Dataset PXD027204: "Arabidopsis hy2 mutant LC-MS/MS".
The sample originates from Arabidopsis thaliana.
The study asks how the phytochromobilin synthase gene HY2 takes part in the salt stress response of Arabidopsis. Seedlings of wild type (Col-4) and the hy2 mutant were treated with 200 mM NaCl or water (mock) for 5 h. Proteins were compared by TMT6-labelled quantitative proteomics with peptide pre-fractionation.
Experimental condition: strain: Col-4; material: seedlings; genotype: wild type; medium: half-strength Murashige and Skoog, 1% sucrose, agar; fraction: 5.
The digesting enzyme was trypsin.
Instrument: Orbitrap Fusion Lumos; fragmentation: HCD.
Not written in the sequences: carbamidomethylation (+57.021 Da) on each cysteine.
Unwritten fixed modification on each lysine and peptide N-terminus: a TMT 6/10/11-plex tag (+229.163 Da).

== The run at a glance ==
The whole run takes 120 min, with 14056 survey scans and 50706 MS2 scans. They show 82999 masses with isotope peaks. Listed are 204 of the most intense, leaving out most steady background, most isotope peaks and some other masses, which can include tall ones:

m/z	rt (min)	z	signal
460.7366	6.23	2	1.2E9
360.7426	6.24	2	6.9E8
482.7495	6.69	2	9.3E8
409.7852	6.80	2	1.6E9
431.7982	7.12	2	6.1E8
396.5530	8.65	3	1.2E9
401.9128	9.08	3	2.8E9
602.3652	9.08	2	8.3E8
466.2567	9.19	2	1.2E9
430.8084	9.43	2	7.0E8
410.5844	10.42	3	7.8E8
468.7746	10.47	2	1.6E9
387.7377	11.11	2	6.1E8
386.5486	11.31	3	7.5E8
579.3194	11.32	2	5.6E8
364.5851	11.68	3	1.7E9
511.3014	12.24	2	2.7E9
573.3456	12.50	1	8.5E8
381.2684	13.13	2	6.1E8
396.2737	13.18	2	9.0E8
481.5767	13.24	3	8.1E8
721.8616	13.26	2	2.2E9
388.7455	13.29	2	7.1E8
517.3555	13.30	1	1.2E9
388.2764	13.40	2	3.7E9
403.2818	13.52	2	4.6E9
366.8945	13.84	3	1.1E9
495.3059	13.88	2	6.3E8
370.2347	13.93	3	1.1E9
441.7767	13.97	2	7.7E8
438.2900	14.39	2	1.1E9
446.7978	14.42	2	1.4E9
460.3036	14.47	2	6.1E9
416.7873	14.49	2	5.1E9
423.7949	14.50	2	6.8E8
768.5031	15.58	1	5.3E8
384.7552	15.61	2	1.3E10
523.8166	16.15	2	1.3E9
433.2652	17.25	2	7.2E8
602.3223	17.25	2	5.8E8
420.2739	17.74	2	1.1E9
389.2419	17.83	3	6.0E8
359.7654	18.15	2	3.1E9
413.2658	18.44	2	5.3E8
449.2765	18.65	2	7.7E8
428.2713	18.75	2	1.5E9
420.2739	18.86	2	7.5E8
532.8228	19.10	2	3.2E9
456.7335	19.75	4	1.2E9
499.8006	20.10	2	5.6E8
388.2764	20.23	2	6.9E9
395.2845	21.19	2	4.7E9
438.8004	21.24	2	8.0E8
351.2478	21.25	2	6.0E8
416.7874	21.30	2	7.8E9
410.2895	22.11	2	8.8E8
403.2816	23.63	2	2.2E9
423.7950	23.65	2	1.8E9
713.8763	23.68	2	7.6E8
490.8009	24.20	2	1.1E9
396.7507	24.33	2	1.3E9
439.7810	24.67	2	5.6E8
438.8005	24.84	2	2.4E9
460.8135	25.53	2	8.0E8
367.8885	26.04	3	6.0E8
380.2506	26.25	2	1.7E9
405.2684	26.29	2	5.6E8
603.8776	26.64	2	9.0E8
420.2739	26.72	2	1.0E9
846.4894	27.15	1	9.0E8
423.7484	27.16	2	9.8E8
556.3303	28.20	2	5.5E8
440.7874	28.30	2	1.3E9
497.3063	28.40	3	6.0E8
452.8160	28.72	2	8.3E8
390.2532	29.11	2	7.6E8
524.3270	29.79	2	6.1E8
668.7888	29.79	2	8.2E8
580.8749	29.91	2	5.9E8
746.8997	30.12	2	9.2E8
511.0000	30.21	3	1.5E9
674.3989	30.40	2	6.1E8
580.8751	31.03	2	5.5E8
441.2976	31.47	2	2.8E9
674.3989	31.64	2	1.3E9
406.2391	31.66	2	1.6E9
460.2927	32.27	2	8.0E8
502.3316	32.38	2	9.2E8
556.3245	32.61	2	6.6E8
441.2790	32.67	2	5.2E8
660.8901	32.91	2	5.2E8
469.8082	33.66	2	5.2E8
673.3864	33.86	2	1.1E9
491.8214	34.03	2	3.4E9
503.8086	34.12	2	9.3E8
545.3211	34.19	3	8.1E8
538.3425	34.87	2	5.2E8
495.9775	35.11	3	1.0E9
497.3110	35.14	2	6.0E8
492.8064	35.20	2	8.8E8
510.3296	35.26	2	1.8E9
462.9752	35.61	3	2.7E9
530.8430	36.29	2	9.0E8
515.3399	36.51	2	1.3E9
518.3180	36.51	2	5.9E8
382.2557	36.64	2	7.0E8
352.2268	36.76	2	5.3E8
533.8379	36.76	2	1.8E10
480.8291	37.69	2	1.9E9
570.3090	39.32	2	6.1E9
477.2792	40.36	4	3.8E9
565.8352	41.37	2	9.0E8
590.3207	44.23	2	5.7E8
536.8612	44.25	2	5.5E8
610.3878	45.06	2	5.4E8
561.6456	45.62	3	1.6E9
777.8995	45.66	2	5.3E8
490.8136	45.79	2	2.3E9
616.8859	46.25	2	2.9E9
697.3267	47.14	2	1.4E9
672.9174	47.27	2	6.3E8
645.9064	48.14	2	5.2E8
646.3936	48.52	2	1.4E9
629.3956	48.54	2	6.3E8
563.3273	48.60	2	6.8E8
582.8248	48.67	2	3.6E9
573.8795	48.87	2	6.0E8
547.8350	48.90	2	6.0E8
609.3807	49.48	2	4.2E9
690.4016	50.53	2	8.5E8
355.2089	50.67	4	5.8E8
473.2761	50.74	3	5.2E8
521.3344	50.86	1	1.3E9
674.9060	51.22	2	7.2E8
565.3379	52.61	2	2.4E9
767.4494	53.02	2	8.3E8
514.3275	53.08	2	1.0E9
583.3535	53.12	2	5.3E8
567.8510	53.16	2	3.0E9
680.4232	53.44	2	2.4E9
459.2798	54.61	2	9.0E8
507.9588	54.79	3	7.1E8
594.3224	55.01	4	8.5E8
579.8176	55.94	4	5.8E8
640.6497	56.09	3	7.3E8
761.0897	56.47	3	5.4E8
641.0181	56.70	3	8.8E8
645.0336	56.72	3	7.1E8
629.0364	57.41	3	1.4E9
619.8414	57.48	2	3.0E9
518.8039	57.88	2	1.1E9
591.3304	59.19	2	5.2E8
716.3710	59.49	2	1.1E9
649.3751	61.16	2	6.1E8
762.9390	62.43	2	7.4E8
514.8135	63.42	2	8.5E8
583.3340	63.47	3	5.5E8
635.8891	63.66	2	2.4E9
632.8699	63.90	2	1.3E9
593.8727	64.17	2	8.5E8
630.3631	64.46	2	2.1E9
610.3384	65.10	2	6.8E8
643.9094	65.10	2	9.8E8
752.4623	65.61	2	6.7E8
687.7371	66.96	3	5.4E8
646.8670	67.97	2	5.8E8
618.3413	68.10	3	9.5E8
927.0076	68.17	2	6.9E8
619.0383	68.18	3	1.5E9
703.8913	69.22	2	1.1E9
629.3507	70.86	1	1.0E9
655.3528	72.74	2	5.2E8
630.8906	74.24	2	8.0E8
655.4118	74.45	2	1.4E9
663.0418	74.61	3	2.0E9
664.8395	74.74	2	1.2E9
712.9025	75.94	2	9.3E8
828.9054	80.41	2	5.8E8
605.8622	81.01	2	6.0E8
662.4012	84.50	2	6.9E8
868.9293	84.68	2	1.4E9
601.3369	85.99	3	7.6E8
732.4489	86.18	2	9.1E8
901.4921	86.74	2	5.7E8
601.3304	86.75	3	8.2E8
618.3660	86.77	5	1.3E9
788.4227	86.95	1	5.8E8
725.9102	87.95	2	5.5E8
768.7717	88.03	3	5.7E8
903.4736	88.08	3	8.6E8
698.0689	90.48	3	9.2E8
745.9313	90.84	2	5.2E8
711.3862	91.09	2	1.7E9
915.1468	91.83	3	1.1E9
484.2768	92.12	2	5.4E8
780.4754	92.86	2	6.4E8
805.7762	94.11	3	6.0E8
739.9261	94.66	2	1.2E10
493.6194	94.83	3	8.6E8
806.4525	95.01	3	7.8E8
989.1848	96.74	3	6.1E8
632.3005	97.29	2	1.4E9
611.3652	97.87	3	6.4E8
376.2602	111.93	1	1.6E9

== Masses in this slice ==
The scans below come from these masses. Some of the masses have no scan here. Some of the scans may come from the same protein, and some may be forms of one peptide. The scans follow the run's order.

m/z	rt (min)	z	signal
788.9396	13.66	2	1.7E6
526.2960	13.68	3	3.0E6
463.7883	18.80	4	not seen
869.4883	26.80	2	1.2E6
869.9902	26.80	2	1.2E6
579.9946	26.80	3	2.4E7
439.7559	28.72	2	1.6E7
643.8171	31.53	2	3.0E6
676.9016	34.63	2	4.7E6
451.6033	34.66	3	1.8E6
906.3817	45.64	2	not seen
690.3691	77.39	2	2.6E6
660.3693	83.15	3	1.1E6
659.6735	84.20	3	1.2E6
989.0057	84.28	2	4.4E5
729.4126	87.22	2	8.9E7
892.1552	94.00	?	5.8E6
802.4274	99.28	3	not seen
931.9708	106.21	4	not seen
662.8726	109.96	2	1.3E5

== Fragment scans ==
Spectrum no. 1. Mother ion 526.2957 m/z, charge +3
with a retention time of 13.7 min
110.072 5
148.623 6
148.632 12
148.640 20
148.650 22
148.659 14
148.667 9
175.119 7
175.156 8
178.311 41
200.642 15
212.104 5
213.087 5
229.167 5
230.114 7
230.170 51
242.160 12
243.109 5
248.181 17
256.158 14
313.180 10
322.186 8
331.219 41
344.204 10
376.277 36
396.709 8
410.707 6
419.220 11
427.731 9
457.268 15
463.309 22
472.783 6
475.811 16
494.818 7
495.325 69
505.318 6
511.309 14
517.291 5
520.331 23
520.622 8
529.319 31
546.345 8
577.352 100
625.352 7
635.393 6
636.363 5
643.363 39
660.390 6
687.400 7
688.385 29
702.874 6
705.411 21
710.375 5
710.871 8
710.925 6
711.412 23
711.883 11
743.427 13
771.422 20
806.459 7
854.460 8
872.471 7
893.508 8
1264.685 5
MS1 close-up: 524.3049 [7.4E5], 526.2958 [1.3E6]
Annotated peaks:
- y1, 376.277
- y2, 463.309
- y3, 520.331
- y4, 577.352
- y5, 705.411
- y6, 806.459
- b1, 331.219
- b3, 529.319
- b4, 643.363
- b5, 771.422
- b6, 872.471
- y5-H2O, 687.400
- y5-NH3, 688.385
- y5-H2O^2, 344.204
- b3-H2O, 511.309
- b4-H2O, 625.352
- b6-H2O, 854.460
- a5, 743.427
- precursor-NH3^3, 520.622
- int. QT-H2O, 212.104
- int. QT, 230.114
- int. NQ, 243.109
- tag ion, 230.170
Matches:
#1 TPTNQTQGGSK (prob. 99%)
Source protein: Nucleolin 2 (NUCL2, Q1PEP5)

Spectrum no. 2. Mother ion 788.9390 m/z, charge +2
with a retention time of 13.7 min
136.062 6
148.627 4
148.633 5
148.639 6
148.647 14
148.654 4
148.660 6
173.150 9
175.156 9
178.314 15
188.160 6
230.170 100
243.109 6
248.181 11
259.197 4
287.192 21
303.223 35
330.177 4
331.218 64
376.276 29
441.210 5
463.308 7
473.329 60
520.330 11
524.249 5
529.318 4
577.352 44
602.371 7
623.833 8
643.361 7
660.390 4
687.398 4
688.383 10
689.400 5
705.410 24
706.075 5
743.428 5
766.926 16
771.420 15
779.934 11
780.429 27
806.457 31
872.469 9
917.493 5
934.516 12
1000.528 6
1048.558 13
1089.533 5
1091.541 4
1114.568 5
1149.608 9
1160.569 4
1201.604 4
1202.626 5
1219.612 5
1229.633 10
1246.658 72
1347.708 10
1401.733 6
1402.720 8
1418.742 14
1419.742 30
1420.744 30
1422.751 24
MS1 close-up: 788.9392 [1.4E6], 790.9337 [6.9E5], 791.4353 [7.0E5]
The same neutral mass as scan 1, at another charge and at about the same time. Shared peaks include scan 1's b5, b6, y1, y2, y3, y4, y5 and y6.
Annotated peaks:
- y1, 376.276
- y2, 463.308
- y3, 520.330
- y4, 577.352
- y5, 705.410
- y6, 806.457
- y7, 934.516
- y8, 1048.558
- y9, 1149.608
- y10, 1246.658
- y10^2, 623.833
- b1, 331.218
- b3, 529.318
- b4, 643.361
- b5, 771.420
- b6, 872.469
- b7, 1000.528
- b9, 1114.568
- b10, 1201.604
- y5-H2O, 687.398
- y5-NH3, 688.383
- y7-NH3, 917.493
- y10-NH3, 1229.633
- a1, 303.223
- a5, 743.428
- precursor-H2O^2, 779.934
- precursor-NH3^2, 780.429
- int. NQ, 243.109
- int. PTNQ, 441.210
- tag ion, 230.170
Matches:
#1 TPTNQTQGGSK (prob. 99%)
Source protein: Nucleolin 2 (NUCL2, Q1PEP5)

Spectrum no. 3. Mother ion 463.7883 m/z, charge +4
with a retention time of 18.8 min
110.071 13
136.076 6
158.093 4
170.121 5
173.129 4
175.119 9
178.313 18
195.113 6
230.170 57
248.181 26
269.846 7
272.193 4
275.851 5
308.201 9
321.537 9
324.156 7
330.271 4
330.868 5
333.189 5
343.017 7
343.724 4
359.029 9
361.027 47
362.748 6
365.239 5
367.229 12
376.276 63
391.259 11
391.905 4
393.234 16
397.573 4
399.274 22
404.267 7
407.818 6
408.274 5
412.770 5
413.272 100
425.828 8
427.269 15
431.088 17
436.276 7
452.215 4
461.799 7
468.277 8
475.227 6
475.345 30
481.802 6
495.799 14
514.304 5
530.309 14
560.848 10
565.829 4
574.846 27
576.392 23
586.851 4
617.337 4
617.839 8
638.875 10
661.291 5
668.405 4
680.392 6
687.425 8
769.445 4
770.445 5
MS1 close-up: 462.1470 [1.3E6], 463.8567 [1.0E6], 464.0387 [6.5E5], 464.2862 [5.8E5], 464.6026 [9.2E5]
Annotated peaks:
- y1, 376.276
- y2, 475.345
- y3, 576.392
- y7^2, 514.304
- b1, 367.229
- b2, 468.277
- b3^2, 413.272
- b3^3, 275.851
- b4^2, 461.799
- b4^3, 308.201
- b6^2, 574.846
- b7^2, 638.875
- y4-NH3, 687.425
- y4-H2O^2, 343.724
- b3-H2O^2, 404.267
- b8-H2O^2, 680.392
- int. PP, 195.113
- int. PPE, 324.156
- int. PPEQ, 452.215
- imm H, 110.071
- tag ion, 230.170
Matches:
#1 HTKPPEQTVK (prob. 99%)
Source protein: Protein kinase superfamily protein (At4g24100, A0A1P8B4A5)

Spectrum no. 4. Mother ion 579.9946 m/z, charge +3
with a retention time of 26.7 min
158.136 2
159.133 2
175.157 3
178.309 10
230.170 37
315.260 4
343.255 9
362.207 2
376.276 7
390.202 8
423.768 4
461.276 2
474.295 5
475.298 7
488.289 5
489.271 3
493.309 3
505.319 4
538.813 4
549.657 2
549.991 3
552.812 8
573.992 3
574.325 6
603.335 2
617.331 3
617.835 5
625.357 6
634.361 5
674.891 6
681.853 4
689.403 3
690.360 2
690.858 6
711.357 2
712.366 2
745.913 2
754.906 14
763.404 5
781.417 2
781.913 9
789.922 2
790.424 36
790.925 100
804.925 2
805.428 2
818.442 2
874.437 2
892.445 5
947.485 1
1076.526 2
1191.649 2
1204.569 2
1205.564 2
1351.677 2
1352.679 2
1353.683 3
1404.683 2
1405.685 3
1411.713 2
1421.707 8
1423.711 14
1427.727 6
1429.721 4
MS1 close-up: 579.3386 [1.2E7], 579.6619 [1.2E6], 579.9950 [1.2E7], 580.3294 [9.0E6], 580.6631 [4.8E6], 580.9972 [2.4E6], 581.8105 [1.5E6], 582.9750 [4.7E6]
Annotated peaks:
- y1, 376.276
- y2, 505.319
- y3, 634.361
- y4, 763.404
- y5, 892.445
- y6^2, 625.357
- y7^2, 674.891
- b1, 390.202
- b2, 489.271
- b3^2, 423.768
- b4^2, 488.289
- b5^2, 552.812
- b6^2, 617.331
- b7^2, 681.853
- y5-H2O, 874.437
- a1, 362.207
- a2, 461.276
- precursor-H2O^3, 573.992
- tag ion, 230.170
- precursor-H2O^3 13C, 574.325
- b6^2 13C, 617.835
Matches:
#1 CVKEEEEK (prob. 99%)
Source protein: Red chlorophyll catabolite reductase, chloroplastic (RCCR, Q8LDU4)

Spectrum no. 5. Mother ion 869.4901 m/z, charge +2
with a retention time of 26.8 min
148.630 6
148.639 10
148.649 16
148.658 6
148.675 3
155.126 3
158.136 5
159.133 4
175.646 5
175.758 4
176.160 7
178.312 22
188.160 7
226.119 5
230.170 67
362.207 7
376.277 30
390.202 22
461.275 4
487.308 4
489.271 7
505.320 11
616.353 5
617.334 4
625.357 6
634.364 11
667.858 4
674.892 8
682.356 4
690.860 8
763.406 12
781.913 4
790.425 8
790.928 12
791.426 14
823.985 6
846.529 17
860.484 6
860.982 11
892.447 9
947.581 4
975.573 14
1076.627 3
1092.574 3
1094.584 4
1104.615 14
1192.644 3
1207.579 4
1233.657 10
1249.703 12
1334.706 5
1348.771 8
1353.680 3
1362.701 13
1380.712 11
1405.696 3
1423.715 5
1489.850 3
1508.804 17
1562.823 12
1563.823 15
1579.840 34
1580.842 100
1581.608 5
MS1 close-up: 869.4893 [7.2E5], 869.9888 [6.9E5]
Same neutral mass as scan 4, in a different charge state and at about the same time. Shared peaks include that scan's b6^2, y1, y2, y3, y4, y5, y6^2 and y7^2.
Annotated peaks:
- y1, 376.277
- y2, 505.320
- y3, 634.364
- y4, 763.406
- y5, 892.447
- y6, 1249.703
- y6^2, 625.357
- y7, 1348.771
- y7^2, 674.892
- b1, 390.202
- b2, 489.271
- b3, 846.529
- b4, 975.573
- b5, 1104.615
- b6, 1233.657
- b6^2, 617.334
- b7, 1362.701
- y2-H2O, 487.308
- y3-H2O, 616.353
- a1, 362.207
- a2, 461.275
- a4, 947.581
- a5, 1076.627
- a7, 1334.706
- precursor-H2O^2, 860.484
- precursor-NH3^2, 860.982
- tag ion, 230.170
Matches:
#1 CVKEEEEK (prob. 99%)
Source protein: Red chlorophyll catabolite reductase, chloroplastic (RCCR, Q8LDU4)

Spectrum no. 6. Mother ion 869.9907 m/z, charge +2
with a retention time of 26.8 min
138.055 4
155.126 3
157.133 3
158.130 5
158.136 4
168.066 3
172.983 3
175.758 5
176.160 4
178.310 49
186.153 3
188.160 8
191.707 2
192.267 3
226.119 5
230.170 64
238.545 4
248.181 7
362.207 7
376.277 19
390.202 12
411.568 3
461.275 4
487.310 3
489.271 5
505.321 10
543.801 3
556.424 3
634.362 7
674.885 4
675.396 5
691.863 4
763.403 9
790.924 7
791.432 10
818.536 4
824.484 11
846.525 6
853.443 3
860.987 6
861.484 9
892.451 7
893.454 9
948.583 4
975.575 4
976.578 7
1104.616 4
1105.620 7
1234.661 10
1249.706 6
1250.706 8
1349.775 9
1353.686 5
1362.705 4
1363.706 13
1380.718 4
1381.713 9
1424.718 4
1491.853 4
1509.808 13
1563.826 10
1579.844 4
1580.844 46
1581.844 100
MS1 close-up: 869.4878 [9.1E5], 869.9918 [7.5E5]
Annotated peaks:
- y1, 376.277
- y2, 505.321
- y3, 634.362
- y4, 763.403
- y5, 892.451
- y6, 1249.706
- y7^2, 674.885
- b1, 390.202
- b2, 489.271
- b3, 846.525
- b4, 975.575
- b5, 1104.616
- b7, 1362.705
- y2-H2O, 487.310
- b5-H2O^2, 543.801
- a1, 362.207
- a2, 461.275
- a3, 818.536
- precursor-NH3^2, 860.987
- tag ion, 230.170
- precursor-NH3^2 13C, 861.484
- y5 13C, 893.454
- b4 13C, 976.578
- b5 13C, 1105.620
- y6 13C, 1250.706
- b7 13C, 1363.706
Matches:
#1 CVKEEEEK as its M+1 isotope (prob. 99%)
Source protein: Red chlorophyll catabolite reductase, chloroplastic (RCCR, Q8LDU4)

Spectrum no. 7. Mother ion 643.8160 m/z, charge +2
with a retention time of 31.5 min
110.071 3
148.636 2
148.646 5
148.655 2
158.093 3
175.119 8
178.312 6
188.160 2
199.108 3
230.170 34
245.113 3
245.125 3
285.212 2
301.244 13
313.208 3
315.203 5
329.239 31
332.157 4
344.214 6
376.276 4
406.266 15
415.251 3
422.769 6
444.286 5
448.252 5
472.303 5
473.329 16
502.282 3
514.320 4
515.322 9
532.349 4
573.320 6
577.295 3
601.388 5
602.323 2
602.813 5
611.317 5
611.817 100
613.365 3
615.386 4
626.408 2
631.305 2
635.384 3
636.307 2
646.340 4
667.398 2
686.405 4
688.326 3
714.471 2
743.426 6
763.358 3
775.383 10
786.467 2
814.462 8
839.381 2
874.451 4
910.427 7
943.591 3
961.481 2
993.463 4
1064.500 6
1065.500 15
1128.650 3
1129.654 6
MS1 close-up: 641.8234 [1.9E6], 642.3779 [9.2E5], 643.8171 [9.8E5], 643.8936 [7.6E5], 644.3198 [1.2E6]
Annotated peaks:
- y1, 175.119
- y4, 448.252
- y5, 577.295
- y7, 763.358
- y8, 910.427
- b5, 839.381
- y1-NH3, 158.093
- y2-NH3, 245.125
- y3-NH3, 332.157
- y6-H2O, 688.326
- b4-CH4SO, 646.340
- b5-CH4SO, 775.383
- b6-CH4SO, 874.451
- b7-CH4SO, 961.481
- precursor-CH4SO^2, 611.817
- tag ion, 230.170
Matches:
#1 M(+15.99)FGEEVSSR (prob. 90%)
Source protein: Red chlorophyll catabolite reductase, chloroplastic (RCCR, Q8LDU4)
Likely co-fragmented peptide: NASALGAPK [z=2] - y1 376.276, b2 415.251, y2 473.329, b3 502.282, b4 573.320, y4 601.388, b5 686.405, y5 714.471, b6 743.426, b7 814.462

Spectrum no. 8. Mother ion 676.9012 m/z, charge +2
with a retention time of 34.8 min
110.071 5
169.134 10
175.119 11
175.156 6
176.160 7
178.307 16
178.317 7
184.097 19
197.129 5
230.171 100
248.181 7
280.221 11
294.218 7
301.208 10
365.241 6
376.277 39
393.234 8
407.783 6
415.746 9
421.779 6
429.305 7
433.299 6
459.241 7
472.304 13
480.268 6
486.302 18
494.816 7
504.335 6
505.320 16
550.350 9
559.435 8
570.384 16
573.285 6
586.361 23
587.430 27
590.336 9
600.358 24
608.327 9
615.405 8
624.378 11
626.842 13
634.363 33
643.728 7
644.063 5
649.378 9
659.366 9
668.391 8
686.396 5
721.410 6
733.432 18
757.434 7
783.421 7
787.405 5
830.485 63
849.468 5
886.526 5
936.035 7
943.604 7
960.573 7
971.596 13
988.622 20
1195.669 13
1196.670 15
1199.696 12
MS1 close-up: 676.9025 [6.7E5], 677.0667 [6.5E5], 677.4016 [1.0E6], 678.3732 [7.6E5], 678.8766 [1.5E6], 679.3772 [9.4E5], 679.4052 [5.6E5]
Annotated peaks:
- y1, 376.277
- y2, 504.335
- y6, 960.573
- b1, 393.234
- b2, 480.268
- b3, 608.327
- b4, 721.410
- b5, 849.468
- a1, 365.241
- precursor-NH3^2, 668.391
- tag ion, 230.171
Matches:
#1 YSQLQQK (prob. 90%)
Source protein: Protein kinase superfamily protein (At4g24100, A0A1P8B4A5)

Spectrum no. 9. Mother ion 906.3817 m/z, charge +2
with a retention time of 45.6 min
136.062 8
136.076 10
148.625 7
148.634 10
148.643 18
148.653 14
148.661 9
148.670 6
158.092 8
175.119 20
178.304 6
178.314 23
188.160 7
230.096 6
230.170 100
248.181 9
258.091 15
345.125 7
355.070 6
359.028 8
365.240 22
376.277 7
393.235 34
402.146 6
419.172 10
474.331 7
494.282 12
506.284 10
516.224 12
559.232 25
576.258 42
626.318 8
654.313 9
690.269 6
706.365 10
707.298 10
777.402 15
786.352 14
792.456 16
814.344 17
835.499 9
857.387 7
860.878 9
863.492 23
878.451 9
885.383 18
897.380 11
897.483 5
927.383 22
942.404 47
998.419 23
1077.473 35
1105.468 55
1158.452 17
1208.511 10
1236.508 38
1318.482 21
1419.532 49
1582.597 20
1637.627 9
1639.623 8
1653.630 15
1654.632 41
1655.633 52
Annotated peaks:
- y1, 175.119
- y5, 576.258
- y6, 707.298
- y8, 927.383
- y9, 998.419
- y10, 1158.452
- y11, 1318.482
- y12, 1419.532
- b1, 393.235
- b2, 494.282
- b3, 654.313
- b4, 814.344
- b5, 885.383
- b6, 942.404
- b7, 1105.468
- b8, 1236.508
- y1-NH3, 158.092
- y5-NH3, 559.232
- y6-NH3, 690.269
- a1, 365.240
- a3, 626.318
- a4, 786.352
- a5, 857.387
- a7, 1077.473
- a8, 1208.511
- precursor-H2O^2, 897.380
- int. PC-CO, 230.096
- int. PC, 258.091
- int. PCS, 345.125
- int. PCSG, 402.146
- imm Y, 136.076
- tag ion, 230.170
Matches:
#1 YTCCAGYMPCSGR (prob. 99%)
Source protein: hypothetical protein (AT9943_LOCUS4534, A0A7G2E628)

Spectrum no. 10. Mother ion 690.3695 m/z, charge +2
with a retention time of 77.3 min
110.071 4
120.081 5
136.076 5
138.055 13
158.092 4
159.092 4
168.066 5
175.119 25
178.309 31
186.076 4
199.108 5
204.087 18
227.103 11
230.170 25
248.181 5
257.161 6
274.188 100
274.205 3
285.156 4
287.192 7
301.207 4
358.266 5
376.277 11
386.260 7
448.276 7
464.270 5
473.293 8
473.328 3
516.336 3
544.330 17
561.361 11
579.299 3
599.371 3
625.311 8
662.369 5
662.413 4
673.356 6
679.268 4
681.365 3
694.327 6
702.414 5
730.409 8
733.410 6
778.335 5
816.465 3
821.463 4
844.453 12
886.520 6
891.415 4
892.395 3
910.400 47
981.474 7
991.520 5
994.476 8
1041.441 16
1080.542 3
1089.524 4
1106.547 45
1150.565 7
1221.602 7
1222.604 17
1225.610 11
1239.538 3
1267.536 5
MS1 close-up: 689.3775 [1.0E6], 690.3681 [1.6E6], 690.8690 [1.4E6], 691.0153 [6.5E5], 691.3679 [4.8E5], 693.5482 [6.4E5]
Annotated peaks:
- y1, 175.119
- y2, 274.188
- y8, 994.476
- b1, 287.192
- b2, 386.260
- b3, 473.293
- b4, 544.330
- b5, 730.409
- b6, 844.453
- b7, 991.520
- b8, 1106.547
- y1-NH3, 158.092
- y2-NH3, 257.161
- b8-NH3, 1089.524
- a2, 358.266
- a4, 516.336
- a5, 702.414
- precursor-H2O^2, 681.365
- imm F, 120.081
- imm W, 159.092
- tag ion, 230.170
Matches:
#1 GVSAWNFDVR (prob. 99%)
Source protein: Protein kinase superfamily protein (At4g24100, A0A1P8B4A5)

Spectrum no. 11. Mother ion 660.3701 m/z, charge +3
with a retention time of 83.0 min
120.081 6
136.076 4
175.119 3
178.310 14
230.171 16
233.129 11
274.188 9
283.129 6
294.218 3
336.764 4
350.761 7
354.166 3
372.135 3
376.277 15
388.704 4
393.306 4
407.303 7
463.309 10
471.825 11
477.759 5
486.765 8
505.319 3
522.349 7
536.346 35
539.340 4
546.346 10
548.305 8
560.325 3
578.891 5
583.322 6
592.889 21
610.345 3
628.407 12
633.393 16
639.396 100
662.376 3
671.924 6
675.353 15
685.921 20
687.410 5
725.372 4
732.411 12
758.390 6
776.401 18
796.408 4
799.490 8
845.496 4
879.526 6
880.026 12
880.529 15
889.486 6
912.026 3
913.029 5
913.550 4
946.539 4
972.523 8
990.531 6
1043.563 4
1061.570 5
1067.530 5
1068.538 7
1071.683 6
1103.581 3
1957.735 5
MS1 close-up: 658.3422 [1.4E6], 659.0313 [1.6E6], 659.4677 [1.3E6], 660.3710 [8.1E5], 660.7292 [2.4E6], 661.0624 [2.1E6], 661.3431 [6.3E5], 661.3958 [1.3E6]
Annotated peaks:
- y1, 175.119
- y2, 274.188
- y5, 583.322
- y9, 1067.530
- b5, 799.490
- tag ion, 230.171
Matches:
#1 LQSQLLPCNLPPDVR (prob. 55%)
Source protein: Red chlorophyll catabolite reductase, chloroplastic (RCCR, Q8LDU4), if the peptide is right

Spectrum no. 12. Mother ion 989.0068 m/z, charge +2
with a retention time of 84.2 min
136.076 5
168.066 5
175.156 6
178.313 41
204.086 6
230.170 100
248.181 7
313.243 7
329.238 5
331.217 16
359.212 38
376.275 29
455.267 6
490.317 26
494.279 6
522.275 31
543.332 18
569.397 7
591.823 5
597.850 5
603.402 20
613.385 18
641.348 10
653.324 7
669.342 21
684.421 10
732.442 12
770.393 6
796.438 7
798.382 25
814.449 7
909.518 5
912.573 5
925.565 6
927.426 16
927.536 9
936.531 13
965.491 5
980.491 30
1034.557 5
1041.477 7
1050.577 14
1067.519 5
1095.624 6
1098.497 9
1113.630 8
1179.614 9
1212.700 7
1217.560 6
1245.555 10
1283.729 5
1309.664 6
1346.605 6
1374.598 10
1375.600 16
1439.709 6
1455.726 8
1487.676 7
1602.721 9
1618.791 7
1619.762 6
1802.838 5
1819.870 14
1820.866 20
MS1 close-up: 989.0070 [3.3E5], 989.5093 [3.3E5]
Annotated peaks:
- y1, 376.275
- y2, 490.317
- y3, 603.402
- y4, 732.442
- y6, 936.531
- y7, 1050.577
- y8, 1179.614
- y10, 1455.726
- y11, 1618.791
- b1, 359.212
- b2, 522.275
- b3, 669.342
- b4, 798.382
- b5, 927.426
- b6, 1041.477
- b7, 1098.497
- b8, 1245.555
- b9, 1374.598
- b10, 1487.676
- a1, 331.217
- a2, 494.279
- a3, 641.348
- a4, 770.393
- a8, 1217.560
- a9, 1346.605
- precursor-NH3^2, 980.491
- imm Y, 136.076
- tag ion, 230.170
- b9 13C, 1375.600
Matches:
#1 EYFEENGFELNK (prob. 99%)
Source protein: 2-oxoadipate dioxygenase/decarboxylase (At1g27020, O04551)

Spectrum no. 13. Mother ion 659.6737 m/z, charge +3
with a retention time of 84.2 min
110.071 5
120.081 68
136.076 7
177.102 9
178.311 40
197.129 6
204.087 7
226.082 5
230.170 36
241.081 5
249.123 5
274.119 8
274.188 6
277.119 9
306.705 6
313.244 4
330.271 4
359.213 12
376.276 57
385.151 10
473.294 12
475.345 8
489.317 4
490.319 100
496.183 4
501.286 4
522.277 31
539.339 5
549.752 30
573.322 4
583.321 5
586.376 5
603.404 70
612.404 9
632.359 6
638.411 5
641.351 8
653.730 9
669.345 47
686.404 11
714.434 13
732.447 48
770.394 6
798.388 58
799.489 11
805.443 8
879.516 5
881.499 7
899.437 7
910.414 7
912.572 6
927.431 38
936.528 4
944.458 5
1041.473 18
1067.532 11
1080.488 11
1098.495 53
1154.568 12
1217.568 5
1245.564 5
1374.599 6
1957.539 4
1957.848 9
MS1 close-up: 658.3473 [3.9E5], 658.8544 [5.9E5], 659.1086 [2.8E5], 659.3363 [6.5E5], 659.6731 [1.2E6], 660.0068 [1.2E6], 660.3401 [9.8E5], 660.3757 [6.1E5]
The same neutral mass as scan 12, at another charge and at about the same time. Shared peaks include that scan's b7, b8, b9, y1, y2, y3, y4 and y6.
Annotated peaks:
- y1, 376.276
- y2, 490.319
- y3, 603.404
- y4, 732.447
- y5, 879.516
- y6, 936.528
- b1, 359.213
- b2, 522.277
- b3, 669.345
- b4, 798.388
- b5, 927.431
- b6, 1041.473
- b7, 1098.495
- b8, 1245.564
- b9, 1374.599
- y2-NH3, 473.294
- y3-NH3, 586.376
- y4-H2O, 714.434
- b7-H2O, 1080.488
- a3, 641.351
- a4, 770.394
- a5, 899.437
- a8, 1217.568
- int. FE-CO, 249.123
- int. FE, 277.119
- imm F, 120.081
- imm Y, 136.076
- tag ion, 230.170
Matches:
#1 EYFEENGFELNK (prob. 99%)
Source protein: 2-oxoadipate dioxygenase/decarboxylase (At1g27020, O04551)

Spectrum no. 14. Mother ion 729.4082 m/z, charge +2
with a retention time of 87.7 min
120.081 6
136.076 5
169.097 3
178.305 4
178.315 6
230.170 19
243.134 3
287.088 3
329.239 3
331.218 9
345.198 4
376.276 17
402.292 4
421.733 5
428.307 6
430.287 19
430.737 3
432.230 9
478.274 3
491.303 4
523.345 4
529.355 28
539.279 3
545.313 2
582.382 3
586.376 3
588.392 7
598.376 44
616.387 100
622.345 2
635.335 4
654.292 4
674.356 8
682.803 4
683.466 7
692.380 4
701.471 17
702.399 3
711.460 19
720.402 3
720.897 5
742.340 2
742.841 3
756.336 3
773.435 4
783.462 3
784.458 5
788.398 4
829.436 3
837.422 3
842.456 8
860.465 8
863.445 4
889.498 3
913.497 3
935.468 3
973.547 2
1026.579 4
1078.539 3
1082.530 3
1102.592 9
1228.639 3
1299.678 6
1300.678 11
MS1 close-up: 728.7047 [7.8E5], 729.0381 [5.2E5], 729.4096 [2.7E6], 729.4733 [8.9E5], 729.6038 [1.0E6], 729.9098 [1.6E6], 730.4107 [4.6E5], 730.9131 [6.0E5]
Annotated peaks:
- y1, 376.276
- y2, 523.345
- y4, 784.458
- y5, 913.497
- y6, 1026.579
- b2, 432.230
- b3, 545.313
- b4, 674.356
- b5, 788.398
- b6, 935.468
- b7, 1082.530
- precursor-H2O^2, 720.402
- precursor-NH3^2, 720.897
- imm F, 120.081
- tag ion, 230.170
Matches:
#1 SDIENFFK (prob. 90%)
Source protein: Nucleolin 2 (NUCL2, Q1PEP5)

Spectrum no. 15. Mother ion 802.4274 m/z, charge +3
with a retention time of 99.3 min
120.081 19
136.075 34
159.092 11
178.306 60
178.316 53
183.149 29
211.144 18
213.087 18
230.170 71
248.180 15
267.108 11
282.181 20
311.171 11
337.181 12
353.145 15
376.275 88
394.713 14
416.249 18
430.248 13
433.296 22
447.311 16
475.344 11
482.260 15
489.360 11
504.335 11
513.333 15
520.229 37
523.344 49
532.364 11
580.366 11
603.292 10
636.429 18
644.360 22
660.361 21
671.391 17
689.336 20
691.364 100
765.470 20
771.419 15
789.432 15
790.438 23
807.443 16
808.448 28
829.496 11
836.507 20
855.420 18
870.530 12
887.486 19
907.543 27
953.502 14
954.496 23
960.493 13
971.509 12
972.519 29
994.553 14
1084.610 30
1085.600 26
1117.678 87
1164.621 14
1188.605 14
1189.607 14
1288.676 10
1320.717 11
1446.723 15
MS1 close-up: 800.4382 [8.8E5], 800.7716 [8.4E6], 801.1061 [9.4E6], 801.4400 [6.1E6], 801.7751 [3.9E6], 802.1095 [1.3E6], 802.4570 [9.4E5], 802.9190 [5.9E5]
Annotated peaks: nothing assigned
Matches: no reliable match

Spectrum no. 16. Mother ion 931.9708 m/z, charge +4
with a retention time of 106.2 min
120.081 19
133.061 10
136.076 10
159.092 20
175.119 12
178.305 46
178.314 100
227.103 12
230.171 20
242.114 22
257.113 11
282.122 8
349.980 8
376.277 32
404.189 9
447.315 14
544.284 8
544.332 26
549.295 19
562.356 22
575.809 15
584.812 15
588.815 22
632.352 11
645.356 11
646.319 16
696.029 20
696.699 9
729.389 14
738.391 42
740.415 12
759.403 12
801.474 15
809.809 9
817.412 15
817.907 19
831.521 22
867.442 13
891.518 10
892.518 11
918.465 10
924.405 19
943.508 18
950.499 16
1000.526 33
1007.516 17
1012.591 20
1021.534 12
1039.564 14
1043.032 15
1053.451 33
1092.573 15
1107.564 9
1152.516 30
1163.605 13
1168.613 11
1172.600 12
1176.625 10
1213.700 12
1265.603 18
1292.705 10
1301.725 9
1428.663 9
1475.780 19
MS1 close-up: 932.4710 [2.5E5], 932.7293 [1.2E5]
Annotated peaks:
- y1, 175.119
- y3, 404.189
- y5, 646.319
- y7, 924.405
- y8, 1053.451
- y9, 1152.516
- y10, 1265.603
- y11, 1428.663
- b3, 544.332
- b8, 943.508
- b9, 1000.526
- b11, 1168.613
- int. PSG, 242.114
- imm F, 120.081
- imm Y, 136.076
- tag ion, 230.171
Matches:
#1 TVNPSGGTGPAIILGSFQQQNYLVEYDLENDR (prob. 90%)
Source protein: hypothetical protein (AT9943_LOCUS13433, A0A7G2ET83)

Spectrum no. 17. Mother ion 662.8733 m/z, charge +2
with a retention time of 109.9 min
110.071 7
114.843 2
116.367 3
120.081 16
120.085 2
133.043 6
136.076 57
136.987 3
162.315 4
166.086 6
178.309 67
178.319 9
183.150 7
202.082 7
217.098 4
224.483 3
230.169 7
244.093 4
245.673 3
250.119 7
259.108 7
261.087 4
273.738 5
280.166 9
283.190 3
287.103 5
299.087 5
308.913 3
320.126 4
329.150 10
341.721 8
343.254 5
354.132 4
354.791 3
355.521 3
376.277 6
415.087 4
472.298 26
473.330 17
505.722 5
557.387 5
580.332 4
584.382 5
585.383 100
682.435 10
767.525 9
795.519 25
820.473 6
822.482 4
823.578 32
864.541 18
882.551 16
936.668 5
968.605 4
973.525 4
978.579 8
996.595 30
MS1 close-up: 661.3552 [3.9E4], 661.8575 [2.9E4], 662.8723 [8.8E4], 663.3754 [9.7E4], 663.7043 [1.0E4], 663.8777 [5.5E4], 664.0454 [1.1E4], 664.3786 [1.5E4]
Annotated peaks:
- y1, 166.086
- y2, 329.150
- b1, 343.254
- b2, 472.298
- b3, 585.383
- b4, 682.435
- b5, 795.519
- b6, 882.551
- b7, 996.595
- b6-H2O, 864.541
- b7-H2O, 978.579
- a3, 557.387
- a5, 767.525
- a7, 968.605
- int. SN, 202.082
- imm F, 120.081
- imm Y, 136.076
- tag ion, 230.169
Matches:
#1 LELPLSNYF (prob. 99%)
Source protein: hypothetical protein (AT9943_LOCUS13433, A0A7G2ET83)

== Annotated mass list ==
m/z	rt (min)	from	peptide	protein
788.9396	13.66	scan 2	TPTNQTQGGSK	NUCL2
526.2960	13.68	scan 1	TPTNQTQGGSK	NUCL2
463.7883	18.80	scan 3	HTKPPEQTVK	Protein kinase superfamily protein (A0A1P8B4A5)
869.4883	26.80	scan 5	CVKEEEEK	RCCR
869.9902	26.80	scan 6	CVKEEEEK as its M+1 isotope	RCCR
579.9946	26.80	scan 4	CVKEEEEK	RCCR
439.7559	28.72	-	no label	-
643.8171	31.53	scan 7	M(+15.99)FGEEVSSR	RCCR
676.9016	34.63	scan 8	YSQLQQK	Protein kinase superfamily protein (A0A1P8B4A5)
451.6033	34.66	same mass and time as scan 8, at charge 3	YSQLQQK	Protein kinase superfamily protein (A0A1P8B4A5)
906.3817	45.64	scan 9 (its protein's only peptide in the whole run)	YTCCAGYMPCSGR	hypothetical protein (A0A7G2E628) (rests on one peptide)
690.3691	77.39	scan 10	GVSAWNFDVR	Protein kinase superfamily protein (A0A1P8B4A5)
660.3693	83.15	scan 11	LQSQLLPCNLPPDVR (uncertain)	RCCR, if the peptide is right
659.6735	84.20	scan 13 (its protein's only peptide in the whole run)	EYFEENGFELNK	2-oxoadipate dioxygenase/decarboxylase (O04551) (rests on one peptide)
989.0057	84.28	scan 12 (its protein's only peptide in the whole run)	EYFEENGFELNK	2-oxoadipate dioxygenase/decarboxylase (O04551) (rests on one peptide)
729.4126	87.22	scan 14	SDIENFFK	NUCL2
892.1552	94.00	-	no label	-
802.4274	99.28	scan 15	no label	-
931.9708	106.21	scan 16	TVNPSGGTGPAIILGSFQQQNYLVEYDLENDR	hypothetical protein (A0A7G2ET83)
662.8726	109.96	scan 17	LELPLSNYF	hypothetical protein (A0A7G2ET83)

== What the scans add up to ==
- Scans 1, 2 and 14: 2 peptides of Nucleolin 2 (NUCL2, Q1PEP5). These scans cover residues 374-384 and 398-405 of its 636 residues.
- Scans 3, 8 and 10: 3 peptides of Protein kinase superfamily protein (At4g24100, A0A1P8B4A5). These scans cover residues 312-321, 366-375 and 710-716 of its 725 residues.
- Scans 4, 5, 6 and 7: 2 peptides of Red chlorophyll catabolite reductase, chloroplastic (RCCR, Q8LDU4). These scans cover residues 258-265 and 299-307 of its 319 residues. Scan 11 may belong here too.
- Scans 16 and 17: 2 peptides of hypothetical protein (AT9943_LOCUS13433, A0A7G2ET83). These scans cover residues 404-412 and 430-461 of its 471 residues.